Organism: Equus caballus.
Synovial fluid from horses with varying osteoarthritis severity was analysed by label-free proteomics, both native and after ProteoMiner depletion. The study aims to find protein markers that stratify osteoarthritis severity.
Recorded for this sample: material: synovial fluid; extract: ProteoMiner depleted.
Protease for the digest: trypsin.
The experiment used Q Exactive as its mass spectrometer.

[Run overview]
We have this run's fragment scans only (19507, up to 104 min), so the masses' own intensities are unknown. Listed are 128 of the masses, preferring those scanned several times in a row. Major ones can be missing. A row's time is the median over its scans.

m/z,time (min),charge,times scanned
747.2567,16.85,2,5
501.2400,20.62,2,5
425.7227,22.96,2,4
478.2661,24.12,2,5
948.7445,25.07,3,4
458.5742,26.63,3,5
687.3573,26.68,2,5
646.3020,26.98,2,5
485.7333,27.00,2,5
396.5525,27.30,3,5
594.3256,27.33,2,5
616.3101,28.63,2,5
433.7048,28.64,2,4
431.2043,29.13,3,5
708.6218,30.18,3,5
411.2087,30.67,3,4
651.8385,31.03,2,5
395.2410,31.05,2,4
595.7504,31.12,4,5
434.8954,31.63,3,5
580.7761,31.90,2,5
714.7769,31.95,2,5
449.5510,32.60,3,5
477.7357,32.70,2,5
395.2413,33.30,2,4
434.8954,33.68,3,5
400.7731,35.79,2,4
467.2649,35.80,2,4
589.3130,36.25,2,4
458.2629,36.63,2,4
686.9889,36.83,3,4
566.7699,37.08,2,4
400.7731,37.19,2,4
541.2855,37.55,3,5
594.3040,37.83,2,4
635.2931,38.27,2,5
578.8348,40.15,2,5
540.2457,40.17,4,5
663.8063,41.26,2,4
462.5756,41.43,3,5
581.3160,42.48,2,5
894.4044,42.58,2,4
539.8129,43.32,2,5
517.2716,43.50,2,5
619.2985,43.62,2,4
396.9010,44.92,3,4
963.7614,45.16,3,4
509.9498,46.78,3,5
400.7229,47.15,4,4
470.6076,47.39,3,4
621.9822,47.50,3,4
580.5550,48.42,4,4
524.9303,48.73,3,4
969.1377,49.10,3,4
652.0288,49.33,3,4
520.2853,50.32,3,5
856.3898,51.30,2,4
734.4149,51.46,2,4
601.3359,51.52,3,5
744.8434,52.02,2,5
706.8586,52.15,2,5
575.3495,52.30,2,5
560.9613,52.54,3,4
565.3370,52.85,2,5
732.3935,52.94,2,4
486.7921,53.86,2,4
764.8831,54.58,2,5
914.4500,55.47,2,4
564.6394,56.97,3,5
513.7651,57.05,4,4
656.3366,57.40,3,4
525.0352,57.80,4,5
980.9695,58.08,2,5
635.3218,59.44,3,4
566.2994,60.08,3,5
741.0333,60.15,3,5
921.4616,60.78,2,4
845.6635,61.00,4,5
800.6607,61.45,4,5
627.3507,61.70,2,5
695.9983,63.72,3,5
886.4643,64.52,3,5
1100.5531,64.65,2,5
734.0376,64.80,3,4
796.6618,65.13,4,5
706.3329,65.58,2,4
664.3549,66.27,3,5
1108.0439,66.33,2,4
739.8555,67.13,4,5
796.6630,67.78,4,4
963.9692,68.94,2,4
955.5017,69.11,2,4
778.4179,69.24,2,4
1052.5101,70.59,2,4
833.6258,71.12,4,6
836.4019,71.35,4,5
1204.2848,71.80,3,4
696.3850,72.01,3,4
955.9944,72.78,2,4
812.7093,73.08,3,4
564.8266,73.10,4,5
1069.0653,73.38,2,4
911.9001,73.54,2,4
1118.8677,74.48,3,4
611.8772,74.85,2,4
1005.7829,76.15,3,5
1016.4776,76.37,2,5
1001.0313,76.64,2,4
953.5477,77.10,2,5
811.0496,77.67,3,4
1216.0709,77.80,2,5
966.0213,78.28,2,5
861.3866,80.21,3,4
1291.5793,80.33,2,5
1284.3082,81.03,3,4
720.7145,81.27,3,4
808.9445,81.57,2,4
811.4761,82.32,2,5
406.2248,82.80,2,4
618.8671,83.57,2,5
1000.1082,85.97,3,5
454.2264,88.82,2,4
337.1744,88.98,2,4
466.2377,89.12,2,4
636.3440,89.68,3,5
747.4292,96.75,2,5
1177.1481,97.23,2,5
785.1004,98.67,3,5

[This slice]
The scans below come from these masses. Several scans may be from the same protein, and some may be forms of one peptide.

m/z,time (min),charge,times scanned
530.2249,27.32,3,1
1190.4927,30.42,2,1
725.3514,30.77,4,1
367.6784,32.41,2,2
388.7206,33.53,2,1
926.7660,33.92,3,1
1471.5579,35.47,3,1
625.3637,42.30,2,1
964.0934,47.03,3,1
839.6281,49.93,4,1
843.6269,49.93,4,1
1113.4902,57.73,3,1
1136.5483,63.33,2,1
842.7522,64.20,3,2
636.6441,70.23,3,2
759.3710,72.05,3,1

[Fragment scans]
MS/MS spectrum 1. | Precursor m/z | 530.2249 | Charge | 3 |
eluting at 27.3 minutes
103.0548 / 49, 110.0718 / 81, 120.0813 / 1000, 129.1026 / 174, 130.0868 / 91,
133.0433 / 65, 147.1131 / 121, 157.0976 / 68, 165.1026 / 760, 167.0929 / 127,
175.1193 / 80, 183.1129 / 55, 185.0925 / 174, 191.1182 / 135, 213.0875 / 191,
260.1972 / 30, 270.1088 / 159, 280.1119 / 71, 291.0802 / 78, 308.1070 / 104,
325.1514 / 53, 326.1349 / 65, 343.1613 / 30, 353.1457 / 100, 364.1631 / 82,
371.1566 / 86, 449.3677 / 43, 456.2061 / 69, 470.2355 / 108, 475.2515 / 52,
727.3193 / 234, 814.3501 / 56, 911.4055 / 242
Likeliest peptide: FC[+57.0215]PDGTPSPC[+57.0215]H[+57.0215]EK [uncertain]; else FC[+57.0215]PDGTPSPC[+57.0215]HE[+57.0215]K [outside chance]
Protein: Cartilage oligomeric matrix protein (COMP, F6U3D3), if the peptide is right
Peak annotations for the first candidate: 110.0718 = imm. H; 120.0813 = imm. F; 129.1026 = y1-H2O; 130.0868 = y1-NH3; 133.0433 = imm. C(cam); 147.1131 = y1; 157.0976 = int PS-CO; 185.0925 = int PS; 213.0875 = int PD; 270.1088 = int PDG; 280.1119 = a2; 308.1070 = b2; 343.1613 = int GTPS; 364.1631 = y5++; 371.1566 = int PDGT; 456.2061 = y7++; 470.2355 = y3; 727.3193 = y5; 814.3501 = y6; 911.4055 = y7

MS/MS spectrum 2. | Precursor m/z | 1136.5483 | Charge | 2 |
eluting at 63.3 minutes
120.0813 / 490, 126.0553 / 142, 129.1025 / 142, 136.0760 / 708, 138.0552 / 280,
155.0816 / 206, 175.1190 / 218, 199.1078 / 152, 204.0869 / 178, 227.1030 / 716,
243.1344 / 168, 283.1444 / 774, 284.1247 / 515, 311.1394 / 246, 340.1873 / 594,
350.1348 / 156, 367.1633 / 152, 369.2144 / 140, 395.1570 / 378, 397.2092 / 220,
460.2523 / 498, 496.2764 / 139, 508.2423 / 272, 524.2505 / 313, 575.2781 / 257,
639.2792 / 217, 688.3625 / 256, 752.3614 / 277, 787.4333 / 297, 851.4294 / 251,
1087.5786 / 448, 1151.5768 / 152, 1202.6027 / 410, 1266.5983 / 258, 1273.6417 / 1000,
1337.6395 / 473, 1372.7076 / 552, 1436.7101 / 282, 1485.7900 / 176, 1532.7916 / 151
Likeliest peptide: FYEGPELVADSNVVLDTTM[+15.9949]R [secure]
Protein: Cartilage oligomeric matrix protein (COMP, F6U3D3)
Peak annotations: 120.0813 = imm. F; 136.0760 = imm. Y; 175.1190 = y1; 283.1444 = a2; 284.1247 = int EGP; 311.1394 = b2; 340.1873 = int PEL; 350.1348 = int YEG; 397.2092 = int GPEL; 460.2523 = y4-CH4SO; 524.2505 = y4; 575.2781 = y5-CH4SO; 639.2792 = y5; 688.3625 = y6-CH4SO; 752.3614 = y6; 787.4333 = y7-CH4SO; 851.4294 = y7; 1087.5786 = y10-CH4SO; 1151.5768 = y10; 1202.6027 = y11-CH4SO; 1266.5983 = y11; 1273.6417 = y12-CH4SO; 1337.6395 = y12; 1372.7076 = y13-CH4SO; 1436.7101 = y13; 1485.7900 = y14-CH4SO

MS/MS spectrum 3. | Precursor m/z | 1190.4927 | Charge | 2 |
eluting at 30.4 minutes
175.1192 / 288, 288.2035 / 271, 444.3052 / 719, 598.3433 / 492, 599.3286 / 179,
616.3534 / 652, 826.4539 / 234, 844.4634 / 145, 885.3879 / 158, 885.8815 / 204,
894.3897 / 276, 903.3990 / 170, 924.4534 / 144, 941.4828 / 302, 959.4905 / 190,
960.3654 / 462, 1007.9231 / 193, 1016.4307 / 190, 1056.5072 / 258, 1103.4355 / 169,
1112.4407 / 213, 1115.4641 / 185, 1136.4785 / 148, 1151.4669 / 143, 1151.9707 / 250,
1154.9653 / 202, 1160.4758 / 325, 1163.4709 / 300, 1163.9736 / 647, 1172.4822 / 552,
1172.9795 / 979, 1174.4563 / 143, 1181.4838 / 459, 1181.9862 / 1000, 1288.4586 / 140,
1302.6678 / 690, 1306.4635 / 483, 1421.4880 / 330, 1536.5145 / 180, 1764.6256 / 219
Likeliest peptide: DTDQDGRGDAC[+57.0215]DDDIDGDRIR [probable]
Protein: Cartilage oligomeric matrix protein (COMP, F6U3D3)
Peak annotations: 175.1192 = y1; 288.2035 = y2; 444.3052 = y3; 598.3433 = y5-H2O; 599.3286 = y5-NH3; 616.3534 = y5; 826.4539 = y7-H2O; 844.4634 = y7; 894.3897 = y16-H2O++; 903.3990 = y16++; 941.4828 = y8-H2O; 959.4905 = y8; 960.3654 = b9; 1016.4307 = y18-NH3++; 1056.5072 = y9-H2O; 1103.4355 = b20++; 1181.4838 = parent-H2O++; 1181.9862 = parent-NH3++; 1288.4586 = b12-H2O; 1306.4635 = b12; 1421.4880 = b13; 1536.5145 = b14; 1764.6256 = b16

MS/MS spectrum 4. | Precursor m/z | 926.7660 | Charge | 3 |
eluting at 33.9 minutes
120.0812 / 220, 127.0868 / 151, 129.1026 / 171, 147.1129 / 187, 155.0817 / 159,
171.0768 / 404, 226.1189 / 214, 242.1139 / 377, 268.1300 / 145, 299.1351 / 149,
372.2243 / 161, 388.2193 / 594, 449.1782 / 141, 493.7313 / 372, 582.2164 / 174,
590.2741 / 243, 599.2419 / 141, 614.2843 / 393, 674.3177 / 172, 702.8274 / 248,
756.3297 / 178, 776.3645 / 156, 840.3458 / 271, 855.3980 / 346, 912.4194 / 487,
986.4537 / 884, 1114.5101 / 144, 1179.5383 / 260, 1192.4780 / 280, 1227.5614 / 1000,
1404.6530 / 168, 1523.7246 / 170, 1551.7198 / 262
Likeliest peptide: GGP[+15.9949]GERGEVGPP[+15.9949]GPAGFP[+15.9949]GAP[+15.9949]GQNGEP[+15.9949]GAK [outside chance]
Protein: Collagen type III alpha 1 chain (COL3A1, A0A9L0T3T3), if the peptide is right
Peak annotations: 120.0812 = imm. F; 127.0868 = int GP-CO; 129.1026 = y1-H2O; 147.1129 = y1; 155.0817 = int GP; 171.0768 = int GP[+15.9949]; 226.1189 = int GPA; 242.1139 = int P[+15.9949]GA; 268.1300 = int GPP[+15.9949]; 299.1351 = int P[+15.9949]GQ; 388.2193 = y4; 493.7313 = y10++; 590.2741 = b13++; 599.2419 = int P[+15.9949]GQNGE; 614.2843 = y13++; 674.3177 = b15++; 702.8274 = b16++; 756.3297 = b8; 776.3645 = b17++; 855.3980 = b9; 912.4194 = b10; 986.4537 = y10; 1114.5101 = y12; 1179.5383 = b13; 1227.5614 = y13; 1404.6530 = b16; 1523.7246 = a17; 1551.7198 = b17

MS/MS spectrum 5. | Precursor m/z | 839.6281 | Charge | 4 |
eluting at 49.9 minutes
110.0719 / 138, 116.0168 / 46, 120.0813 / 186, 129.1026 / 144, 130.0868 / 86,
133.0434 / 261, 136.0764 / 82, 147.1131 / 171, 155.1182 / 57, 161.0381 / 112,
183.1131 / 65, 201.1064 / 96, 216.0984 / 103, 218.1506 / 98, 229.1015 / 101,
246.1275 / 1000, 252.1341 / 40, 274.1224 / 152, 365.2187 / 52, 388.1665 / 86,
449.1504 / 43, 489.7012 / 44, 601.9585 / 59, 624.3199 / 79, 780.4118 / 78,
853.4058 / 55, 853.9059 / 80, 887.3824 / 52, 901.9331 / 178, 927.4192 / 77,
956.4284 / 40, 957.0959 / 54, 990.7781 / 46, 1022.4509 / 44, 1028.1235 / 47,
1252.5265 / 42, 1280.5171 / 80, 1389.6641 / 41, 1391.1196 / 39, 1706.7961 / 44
Likeliest peptide: C[+57.0215]INTSPGFRC[+57.0215]EAC[+57.0215]PPGYSGPTHEGVGMAFAK [probable]
Protein: Cartilage oligomeric matrix protein (COMP, F6U3D3)
Peak annotations: 110.0719 = imm. H; 120.0813 = imm. F; 129.1026 = y1-H2O; 130.0868 = y1-NH3; 133.0434 = a1; 136.0764 = imm. Y; 147.1131 = y1; 183.1131 = y3++; 216.0984 = int NT; 218.1506 = y2; 246.1275 = a2; 252.1341 = int PPG; 274.1224 = b2; 365.2187 = y3; 388.1665 = b3; 624.3199 = y6; 780.4118 = y8; 853.4058 = y17++; 853.9059 = y17++ 13C; 901.9331 = y18++; 927.4192 = y26+++; 956.4284 = y27+++; 1028.1235 = y29+++

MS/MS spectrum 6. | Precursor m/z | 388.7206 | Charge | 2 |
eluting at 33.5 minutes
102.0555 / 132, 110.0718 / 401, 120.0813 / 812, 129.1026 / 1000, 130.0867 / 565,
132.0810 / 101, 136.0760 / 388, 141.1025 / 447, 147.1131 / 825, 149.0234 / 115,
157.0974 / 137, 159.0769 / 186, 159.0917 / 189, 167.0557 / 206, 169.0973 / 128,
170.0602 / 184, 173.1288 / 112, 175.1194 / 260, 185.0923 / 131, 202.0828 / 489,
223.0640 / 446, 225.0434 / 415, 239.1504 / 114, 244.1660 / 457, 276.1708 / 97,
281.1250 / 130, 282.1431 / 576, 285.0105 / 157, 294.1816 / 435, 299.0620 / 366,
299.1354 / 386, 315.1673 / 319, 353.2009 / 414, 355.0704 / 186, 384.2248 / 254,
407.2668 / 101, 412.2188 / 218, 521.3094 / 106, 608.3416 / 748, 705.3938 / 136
Likeliest peptide: APSNLFK [secure]
Protein: Calpain-2 catalytic subunit (CAPN2, F6PGW8)
Peak annotations: 120.0813 = imm. F; 129.1026 = y1-H2O; 130.0867 = y1-NH3; 141.1025 = a2; 147.1131 = y1; 169.0973 = b2; 276.1708 = y2-H2O; 281.1250 = int PSN-H2O; 294.1816 = y2; 299.1354 = int PSN; 315.1673 = int SNL; 353.2009 = y6++; 407.2668 = y3; 412.2188 = int PSNL; 521.3094 = y4; 608.3416 = y5; 705.3938 = y6

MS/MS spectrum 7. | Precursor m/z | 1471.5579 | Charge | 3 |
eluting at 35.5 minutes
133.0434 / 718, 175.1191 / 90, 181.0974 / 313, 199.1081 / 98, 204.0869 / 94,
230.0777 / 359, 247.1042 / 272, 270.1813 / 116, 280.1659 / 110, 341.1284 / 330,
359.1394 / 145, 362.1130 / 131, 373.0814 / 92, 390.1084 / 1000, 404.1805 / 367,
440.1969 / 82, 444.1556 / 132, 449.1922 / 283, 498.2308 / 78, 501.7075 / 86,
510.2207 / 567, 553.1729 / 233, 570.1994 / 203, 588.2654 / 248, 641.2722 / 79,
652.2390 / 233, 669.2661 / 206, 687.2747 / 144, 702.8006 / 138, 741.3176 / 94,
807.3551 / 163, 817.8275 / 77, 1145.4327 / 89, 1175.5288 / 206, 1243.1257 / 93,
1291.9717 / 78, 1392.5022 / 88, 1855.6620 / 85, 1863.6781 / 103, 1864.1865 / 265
Likeliest peptide: DNC[+57.0215]PTVPNSAQQDSDSDGQGDAC[+57.0215]DEDDDNDGVPDSRDNC[+57.0215]R [probable]
Protein: Cartilage oligomeric matrix protein (COMP, F6U3D3)
Peak annotations: 133.0434 = imm. C(cam); 175.1191 = y1; 181.0974 = int PT-H2O; 199.1081 = int PT; 230.0777 = b2; 341.1284 = int C[+57.0215]PT-H2O; 359.1394 = int C[+57.0215]PT; 362.1130 = a3; 373.0814 = b3-NH3; 390.1084 = b3; 404.1805 = y6++; 449.1922 = y3; 498.2308 = int PNSAQ; 501.7075 = y8-NH3++; 510.2207 = y8++; 570.1994 = b5-H2O; 588.2654 = y10++; 669.2661 = b6-H2O; 687.2747 = b6; 702.8006 = y12++; 807.3551 = y6; 817.8275 = y14++; 1175.5288 = y10; 1392.5022 = y25++; 1863.6781 = y34++; 1864.1865 = y34++ 13C

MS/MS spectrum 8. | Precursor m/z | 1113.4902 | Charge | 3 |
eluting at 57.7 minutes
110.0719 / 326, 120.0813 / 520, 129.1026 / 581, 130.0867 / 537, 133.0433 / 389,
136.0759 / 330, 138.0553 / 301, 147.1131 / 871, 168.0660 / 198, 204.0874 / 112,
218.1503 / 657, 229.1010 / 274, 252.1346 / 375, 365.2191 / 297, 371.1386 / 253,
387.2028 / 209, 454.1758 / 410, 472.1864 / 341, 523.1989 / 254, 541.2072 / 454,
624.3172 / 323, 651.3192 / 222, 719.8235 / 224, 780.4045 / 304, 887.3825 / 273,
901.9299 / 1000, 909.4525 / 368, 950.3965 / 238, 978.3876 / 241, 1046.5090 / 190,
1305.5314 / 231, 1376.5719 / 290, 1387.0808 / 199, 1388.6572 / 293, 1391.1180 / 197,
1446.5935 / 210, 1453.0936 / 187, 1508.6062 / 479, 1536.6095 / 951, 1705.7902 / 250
Relative to scan 5, this peptide measures about 17.03 Da lighter. Recurring here: scan 5's y1, y2, y3, y6, y8 and y18++. Shifted by that mass: scan 5's b3 to 371.1386.
Likeliest peptide: C[+57.0215]IN[-17.0265]TSPGFRC[+57.0215]EAC[+57.0215]PPGYSGPTHEGVGMAFAK [favoured]
Protein: Cartilage oligomeric matrix protein (COMP, F6U3D3), if the peptide is right
Peak annotations: 110.0719 = imm. H; 120.0813 = imm. F; 129.1026 = y1-H2O; 130.0867 = y1-NH3; 133.0433 = a1; 136.0759 = imm. Y; 147.1131 = y1; 218.1503 = y2; 252.1346 = int PPG; 365.2191 = y3; 371.1386 = b3; 454.1758 = b4-H2O; 472.1864 = b4; 541.2072 = b5-H2O; 624.3172 = y6; 651.3192 = y13++; 780.4045 = y8; 901.9299 = y18++; 909.4525 = y9; 1046.5090 = y10; 1305.5314 = b11; 1376.5719 = b12; 1388.6572 = y14; 1508.6062 = a13; 1536.6095 = b13; 1705.7902 = y17

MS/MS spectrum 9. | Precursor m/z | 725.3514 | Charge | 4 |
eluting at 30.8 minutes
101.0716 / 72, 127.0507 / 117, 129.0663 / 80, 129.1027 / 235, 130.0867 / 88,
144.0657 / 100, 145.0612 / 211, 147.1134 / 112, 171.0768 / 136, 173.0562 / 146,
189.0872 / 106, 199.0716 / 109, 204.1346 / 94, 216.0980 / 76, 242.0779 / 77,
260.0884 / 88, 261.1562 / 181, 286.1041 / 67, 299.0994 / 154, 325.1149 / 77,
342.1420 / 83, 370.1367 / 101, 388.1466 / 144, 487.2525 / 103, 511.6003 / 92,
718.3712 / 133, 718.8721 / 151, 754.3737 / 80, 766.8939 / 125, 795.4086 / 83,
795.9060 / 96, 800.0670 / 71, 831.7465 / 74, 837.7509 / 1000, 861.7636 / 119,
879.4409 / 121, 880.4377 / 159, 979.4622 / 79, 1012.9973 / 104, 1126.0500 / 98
Likeliest peptide: GDSGAP[+15.9949]GERGPP[+15.9949]GAAGPP[+15.9949]GLRGGAGPP[+15.9949]GPEGGK [outside chance]
Protein: Collagen type III alpha 1 chain (COL3A1, A0A9L0T3T3), if the peptide is right
Peak annotations: 101.0716 = int GA-CO; 129.0663 = int GA; 129.1027 = y1-H2O; 130.0867 = y1-NH3; 145.0612 = a2; 147.1134 = y1; 171.0768 = int P[+15.9949]G; 173.0562 = b2; 204.1346 = y2; 216.0980 = int SGA; 242.0779 = b3-H2O; 260.0884 = b3; 261.1562 = y3; 299.0994 = b4-H2O; 370.1367 = b5-H2O; 388.1466 = b5; 487.2525 = y5; 511.6003 = y17+++; 718.3712 = y16++; 718.8721 = y16++ 13C; 754.3737 = y8; 766.8939 = y17++; 795.4086 = y18++; 795.9060 = y18++ 13C; 800.0670 = y27+++; 837.7509 = y28+++; 880.4377 = y30+++

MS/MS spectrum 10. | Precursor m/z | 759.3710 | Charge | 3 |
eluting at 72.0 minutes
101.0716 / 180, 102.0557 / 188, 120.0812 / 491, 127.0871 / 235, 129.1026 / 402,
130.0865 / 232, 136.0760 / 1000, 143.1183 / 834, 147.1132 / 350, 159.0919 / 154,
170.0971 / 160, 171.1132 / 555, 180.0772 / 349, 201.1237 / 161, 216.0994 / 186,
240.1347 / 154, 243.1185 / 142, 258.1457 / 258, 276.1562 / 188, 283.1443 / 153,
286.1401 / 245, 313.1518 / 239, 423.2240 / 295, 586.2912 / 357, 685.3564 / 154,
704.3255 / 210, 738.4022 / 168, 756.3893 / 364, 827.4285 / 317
Likeliest peptide: GLDPTNMTYLTNQAAVYFEK [probable]
Protein: Stress-induced-phosphoprotein 1 (STIP1, F7E1X2)
Peak annotations: 101.0716 = imm. Q; 102.0557 = imm. E; 120.0812 = imm. F; 129.1026 = y1-H2O; 130.0865 = y1-NH3; 136.0760 = imm. Y; 143.1183 = a2; 147.1132 = y1; 171.1132 = b2; 216.0994 = int TN; 258.1457 = a3; 276.1562 = y2; 286.1401 = b3; 313.1518 = int PTN; 423.2240 = y3; 586.2912 = y4; 685.3564 = y5; 756.3893 = y6; 827.4285 = y7

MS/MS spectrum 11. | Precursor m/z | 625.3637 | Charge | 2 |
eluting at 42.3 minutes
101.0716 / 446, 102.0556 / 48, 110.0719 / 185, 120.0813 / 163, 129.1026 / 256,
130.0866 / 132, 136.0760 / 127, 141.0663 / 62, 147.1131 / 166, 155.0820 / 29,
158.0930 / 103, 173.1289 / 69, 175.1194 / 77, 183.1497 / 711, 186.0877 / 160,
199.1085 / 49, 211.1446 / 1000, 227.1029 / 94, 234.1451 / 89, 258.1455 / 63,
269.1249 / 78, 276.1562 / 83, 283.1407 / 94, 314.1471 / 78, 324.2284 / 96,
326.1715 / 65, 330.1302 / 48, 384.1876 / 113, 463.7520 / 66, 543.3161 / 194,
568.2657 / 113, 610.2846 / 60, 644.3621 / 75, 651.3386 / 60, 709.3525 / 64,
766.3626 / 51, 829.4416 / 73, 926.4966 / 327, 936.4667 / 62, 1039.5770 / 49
Likeliest peptide: PLLPGQTPEVAK [secure]
Protein: Protein NDRG2 (NDRG2, A0A5F5PPS4)
Peak annotations: 101.0716 = imm. Q; 102.0556 = imm. E; 129.1026 = y1-H2O; 130.0866 = y1-NH3; 147.1131 = y1; 155.0820 = int PG; 158.0930 = int GQ-CO; 183.1497 = a2; 186.0877 = int GQ; 199.1085 = int TP; 211.1446 = b2; 227.1029 = int PE; 283.1407 = int PGQ; 324.2284 = b3; 326.1715 = int PEV; 384.1876 = int PGQT; 463.7520 = y9++; 543.3161 = y5; 610.2846 = int PGQTPE; 644.3621 = y6; 829.4416 = y8; 926.4966 = y9; 1039.5770 = y10

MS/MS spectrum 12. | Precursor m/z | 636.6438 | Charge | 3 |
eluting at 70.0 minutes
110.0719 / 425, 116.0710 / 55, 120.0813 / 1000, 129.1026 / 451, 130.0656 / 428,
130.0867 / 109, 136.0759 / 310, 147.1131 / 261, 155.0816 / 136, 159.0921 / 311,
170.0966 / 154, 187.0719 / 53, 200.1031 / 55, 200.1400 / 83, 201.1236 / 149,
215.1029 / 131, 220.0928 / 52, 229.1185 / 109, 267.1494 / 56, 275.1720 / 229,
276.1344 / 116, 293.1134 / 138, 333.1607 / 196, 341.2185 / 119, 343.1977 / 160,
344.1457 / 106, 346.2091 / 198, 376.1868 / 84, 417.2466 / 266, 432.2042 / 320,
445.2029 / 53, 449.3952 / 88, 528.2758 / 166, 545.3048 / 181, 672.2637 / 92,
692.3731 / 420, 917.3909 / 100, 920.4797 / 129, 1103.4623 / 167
Likeliest peptide: FFHPDSWADLFQAAGAK [secure]
Protein: Alpha-L-fucosidase (FUCA1, F6SS69)
Peak annotations: 110.0719 = imm. H; 120.0813 = imm. F; 129.1026 = y1-H2O; 130.0867 = y1-NH3; 147.1131 = y1; 159.0921 = imm. W; 187.0719 = int AD; 200.1031 = int QA; 200.1400 = y2-H2O; 201.1236 = y2-NH3; 229.1185 = int DL; 267.1494 = a2; 275.1720 = y3; 276.1344 = int FQ; 346.2091 = y4; 376.1868 = int DLF; 417.2466 = y5; 432.2042 = b3; 528.2758 = y6-NH3; 545.3048 = y6; 672.2637 = int PDSWAD; 692.3731 = y7; 917.3909 = b7; 920.4797 = y9; 1103.4623 = b9

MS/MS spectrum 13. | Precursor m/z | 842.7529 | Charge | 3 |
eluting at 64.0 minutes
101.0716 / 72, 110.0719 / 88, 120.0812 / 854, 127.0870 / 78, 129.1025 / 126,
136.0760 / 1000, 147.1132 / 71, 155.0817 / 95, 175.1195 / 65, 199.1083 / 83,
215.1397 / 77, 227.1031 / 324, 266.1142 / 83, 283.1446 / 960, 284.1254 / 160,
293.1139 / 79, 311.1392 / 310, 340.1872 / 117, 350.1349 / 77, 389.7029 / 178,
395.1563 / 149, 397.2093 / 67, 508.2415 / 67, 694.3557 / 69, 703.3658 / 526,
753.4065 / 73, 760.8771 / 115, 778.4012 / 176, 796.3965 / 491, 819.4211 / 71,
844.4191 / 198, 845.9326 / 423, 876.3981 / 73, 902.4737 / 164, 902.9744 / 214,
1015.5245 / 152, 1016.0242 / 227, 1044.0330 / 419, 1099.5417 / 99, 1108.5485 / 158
Relative to scan 2, this peptide measures about 254.15 Da heavier. Recurring here: scan 2's b2 and y1. Moved by the same mass: that scan's y4 to 778.4012 (y7 here).
Likeliest peptide: FYEGPELVADSNVVLDTTMRGGR [probable]
Protein: Cartilage oligomeric matrix protein (COMP, F6U3D3)
Peak annotations: 120.0812 = imm. F; 127.0870 = int GP-CO; 136.0760 = imm. Y; 155.0817 = int GP; 175.1195 = y1; 199.1083 = int PE-CO; 227.1031 = int PE; 266.1142 = int EGP-H2O; 283.1446 = a2; 284.1254 = int EGP; 293.1139 = int YE; 311.1392 = b2; 340.1872 = int PEL; 350.1349 = int YEG; 389.7029 = y7++; 397.2093 = int GPEL; 694.3557 = y13-H2O++; 703.3658 = y13++; 760.8771 = y14++; 778.4012 = y7; 796.3965 = y15++; 845.9326 = y16++; 876.3981 = y8-NH3; 902.4737 = y17++; 902.9744 = y17++ 13C; 1015.5245 = y19++; 1016.0242 = y19++ 13C; 1044.0330 = y20++; 1099.5417 = y21-H2O++; 1108.5485 = y21++

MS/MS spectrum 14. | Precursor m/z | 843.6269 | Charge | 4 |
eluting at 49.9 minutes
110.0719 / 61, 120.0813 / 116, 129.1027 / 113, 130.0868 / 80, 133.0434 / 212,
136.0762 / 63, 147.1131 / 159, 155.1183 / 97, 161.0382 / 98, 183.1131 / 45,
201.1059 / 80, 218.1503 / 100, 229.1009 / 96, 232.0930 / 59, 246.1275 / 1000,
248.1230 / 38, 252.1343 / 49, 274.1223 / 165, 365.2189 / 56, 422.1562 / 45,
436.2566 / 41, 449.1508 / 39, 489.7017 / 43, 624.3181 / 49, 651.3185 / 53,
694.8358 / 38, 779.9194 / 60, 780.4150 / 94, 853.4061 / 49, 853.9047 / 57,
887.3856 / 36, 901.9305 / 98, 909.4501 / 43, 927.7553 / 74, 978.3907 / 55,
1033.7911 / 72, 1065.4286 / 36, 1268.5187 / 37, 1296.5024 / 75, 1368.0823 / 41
Against scan 5, this peptide measures about 16.00 Da heavier. The peaks in common include that scan's y1, y2, y3, y3++, y6, y8, y17++ and y18++.
Likeliest peptide: C[+57.0215]INTSP[+15.9949]GFRC[+57.0215]EAC[+57.0215]PPGYSGPTHEGVGMAFAK [probable]
Protein: Cartilage oligomeric matrix protein (COMP, F6U3D3)
Peak annotations: 110.0719 = imm. H; 120.0813 = imm. F; 129.1027 = y1-H2O; 130.0868 = y1-NH3; 133.0434 = a1; 136.0762 = imm. Y; 147.1131 = y1; 183.1131 = y3++; 218.1503 = y2; 246.1275 = a2; 252.1343 = int PPG; 274.1223 = b2; 365.2189 = y3; 436.2566 = y4; 624.3181 = y6; 651.3185 = y13++; 694.8358 = y14++; 780.4150 = y8; 853.4061 = y17++; 853.9047 = y17++ 13C; 901.9305 = y18++; 909.4501 = y9

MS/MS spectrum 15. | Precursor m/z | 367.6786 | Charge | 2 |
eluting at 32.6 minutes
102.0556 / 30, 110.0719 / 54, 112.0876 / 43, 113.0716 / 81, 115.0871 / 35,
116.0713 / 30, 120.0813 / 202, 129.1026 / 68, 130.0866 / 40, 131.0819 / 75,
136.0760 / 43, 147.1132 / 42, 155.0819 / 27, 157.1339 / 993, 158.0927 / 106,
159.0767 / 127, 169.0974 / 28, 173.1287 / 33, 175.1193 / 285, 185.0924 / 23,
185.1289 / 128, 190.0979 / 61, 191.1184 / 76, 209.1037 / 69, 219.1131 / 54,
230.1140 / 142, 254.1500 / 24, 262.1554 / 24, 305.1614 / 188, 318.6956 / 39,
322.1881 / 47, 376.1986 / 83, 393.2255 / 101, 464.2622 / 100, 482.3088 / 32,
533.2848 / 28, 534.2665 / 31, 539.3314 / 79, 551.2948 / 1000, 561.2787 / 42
Likeliest peptide: unidentified

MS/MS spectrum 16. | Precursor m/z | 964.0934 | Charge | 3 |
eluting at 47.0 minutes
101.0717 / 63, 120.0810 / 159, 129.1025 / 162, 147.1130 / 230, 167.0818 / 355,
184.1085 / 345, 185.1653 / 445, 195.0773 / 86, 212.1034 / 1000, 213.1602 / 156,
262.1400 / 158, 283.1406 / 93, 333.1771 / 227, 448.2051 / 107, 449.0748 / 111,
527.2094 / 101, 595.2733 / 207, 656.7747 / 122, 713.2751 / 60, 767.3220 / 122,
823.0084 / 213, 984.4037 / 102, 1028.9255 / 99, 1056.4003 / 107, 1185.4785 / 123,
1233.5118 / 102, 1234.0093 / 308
Likeliest peptide: LVPNPGQEDADRDGVGDVC[+57.0215]Q[+0.9840]GDFDADK [favoured]; else LVPNPGQEDADRDGVGDVC[+57.0215]QGDFDADK isolated at M+1 [outside chance]; else LVPNPGQ[+0.9840]EDADRDGVGDVC[+57.0215]QGDFDADK [outside chance]
Protein: Cartilage oligomeric matrix protein (COMP, F6U3D3)
Peak annotations for the first candidate: 101.0717 = imm. Q; 120.0810 = imm. F; 129.1025 = y1-H2O; 147.1130 = y1; 184.1085 = int PN-CO; 185.1653 = a2; 212.1034 = int PN; 213.1602 = b2; 262.1400 = y2; 283.1406 = int PGQ; 333.1771 = y3; 448.2051 = y4; 527.2094 = int PGQED; 595.2733 = y5; 767.3220 = y7; 1056.4003 = y9; 1185.4785 = y22++; 1234.0093 = y23++

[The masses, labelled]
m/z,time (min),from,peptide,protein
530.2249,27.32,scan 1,FC[+57.0215]PDGTPSPC[+57.0215]H[+57.0215]EK (uncertain),"COMP, if the peptide is right"
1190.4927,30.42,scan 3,DTDQDGRGDAC[+57.0215]DDDIDGDRIR,COMP
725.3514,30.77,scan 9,GDSGAP[+15.9949]GERGPP[+15.9949]GAAGPP[+15.9949]GLRGGAGPP[+15.9949]GPEGGK (only a guess),"COL3A1, if the peptide is right"
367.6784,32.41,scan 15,unknown,-
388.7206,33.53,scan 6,APSNLFK,CAPN2
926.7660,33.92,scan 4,GGP[+15.9949]GERGEVGPP[+15.9949]GPAGFP[+15.9949]GAP[+15.9949]GQNGEP[+15.9949]GAK (only a guess),"COL3A1, if the peptide is right"
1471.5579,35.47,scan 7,DNC[+57.0215]PTVPNSAQQDSDSDGQGDAC[+57.0215]DEDDDNDGVPDSRDNC[+57.0215]R,COMP
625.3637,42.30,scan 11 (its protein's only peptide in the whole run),PLLPGQTPEVAK,NDRG2 (rests on one peptide)
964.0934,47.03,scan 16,LVPNPGQEDADRDGVGDVC[+57.0215]Q[+0.9840]GDFDADK (modification uncertain),COMP
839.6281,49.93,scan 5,C[+57.0215]INTSPGFRC[+57.0215]EAC[+57.0215]PPGYSGPTHEGVGMAFAK,COMP
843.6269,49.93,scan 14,C[+57.0215]INTSP[+15.9949]GFRC[+57.0215]EAC[+57.0215]PPGYSGPTHEGVGMAFAK,COMP
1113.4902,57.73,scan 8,C[+57.0215]IN[-17.0265]TSPGFRC[+57.0215]EAC[+57.0215]PPGYSGPTHEGVGMAFAK (uncertain),"COMP, if the peptide is right"
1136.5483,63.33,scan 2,FYEGPELVADSNVVLDTTM[+15.9949]R,COMP
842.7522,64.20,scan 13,FYEGPELVADSNVVLDTTMRGGR,COMP
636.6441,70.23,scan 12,FFHPDSWADLFQAAGAK,FUCA1
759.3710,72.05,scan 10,GLDPTNMTYLTNQAAVYFEK,STIP1

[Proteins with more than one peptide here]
- Scans 2, 3, 5, 7, 13, 14 and 16: 6 peptides of Cartilage oligomeric matrix protein (COMP, F6U3D3). These scans cover residues 146-176, 365-385, 450-516 and 703-725 of its 761 residues. Scans 1 and 8 may belong here too.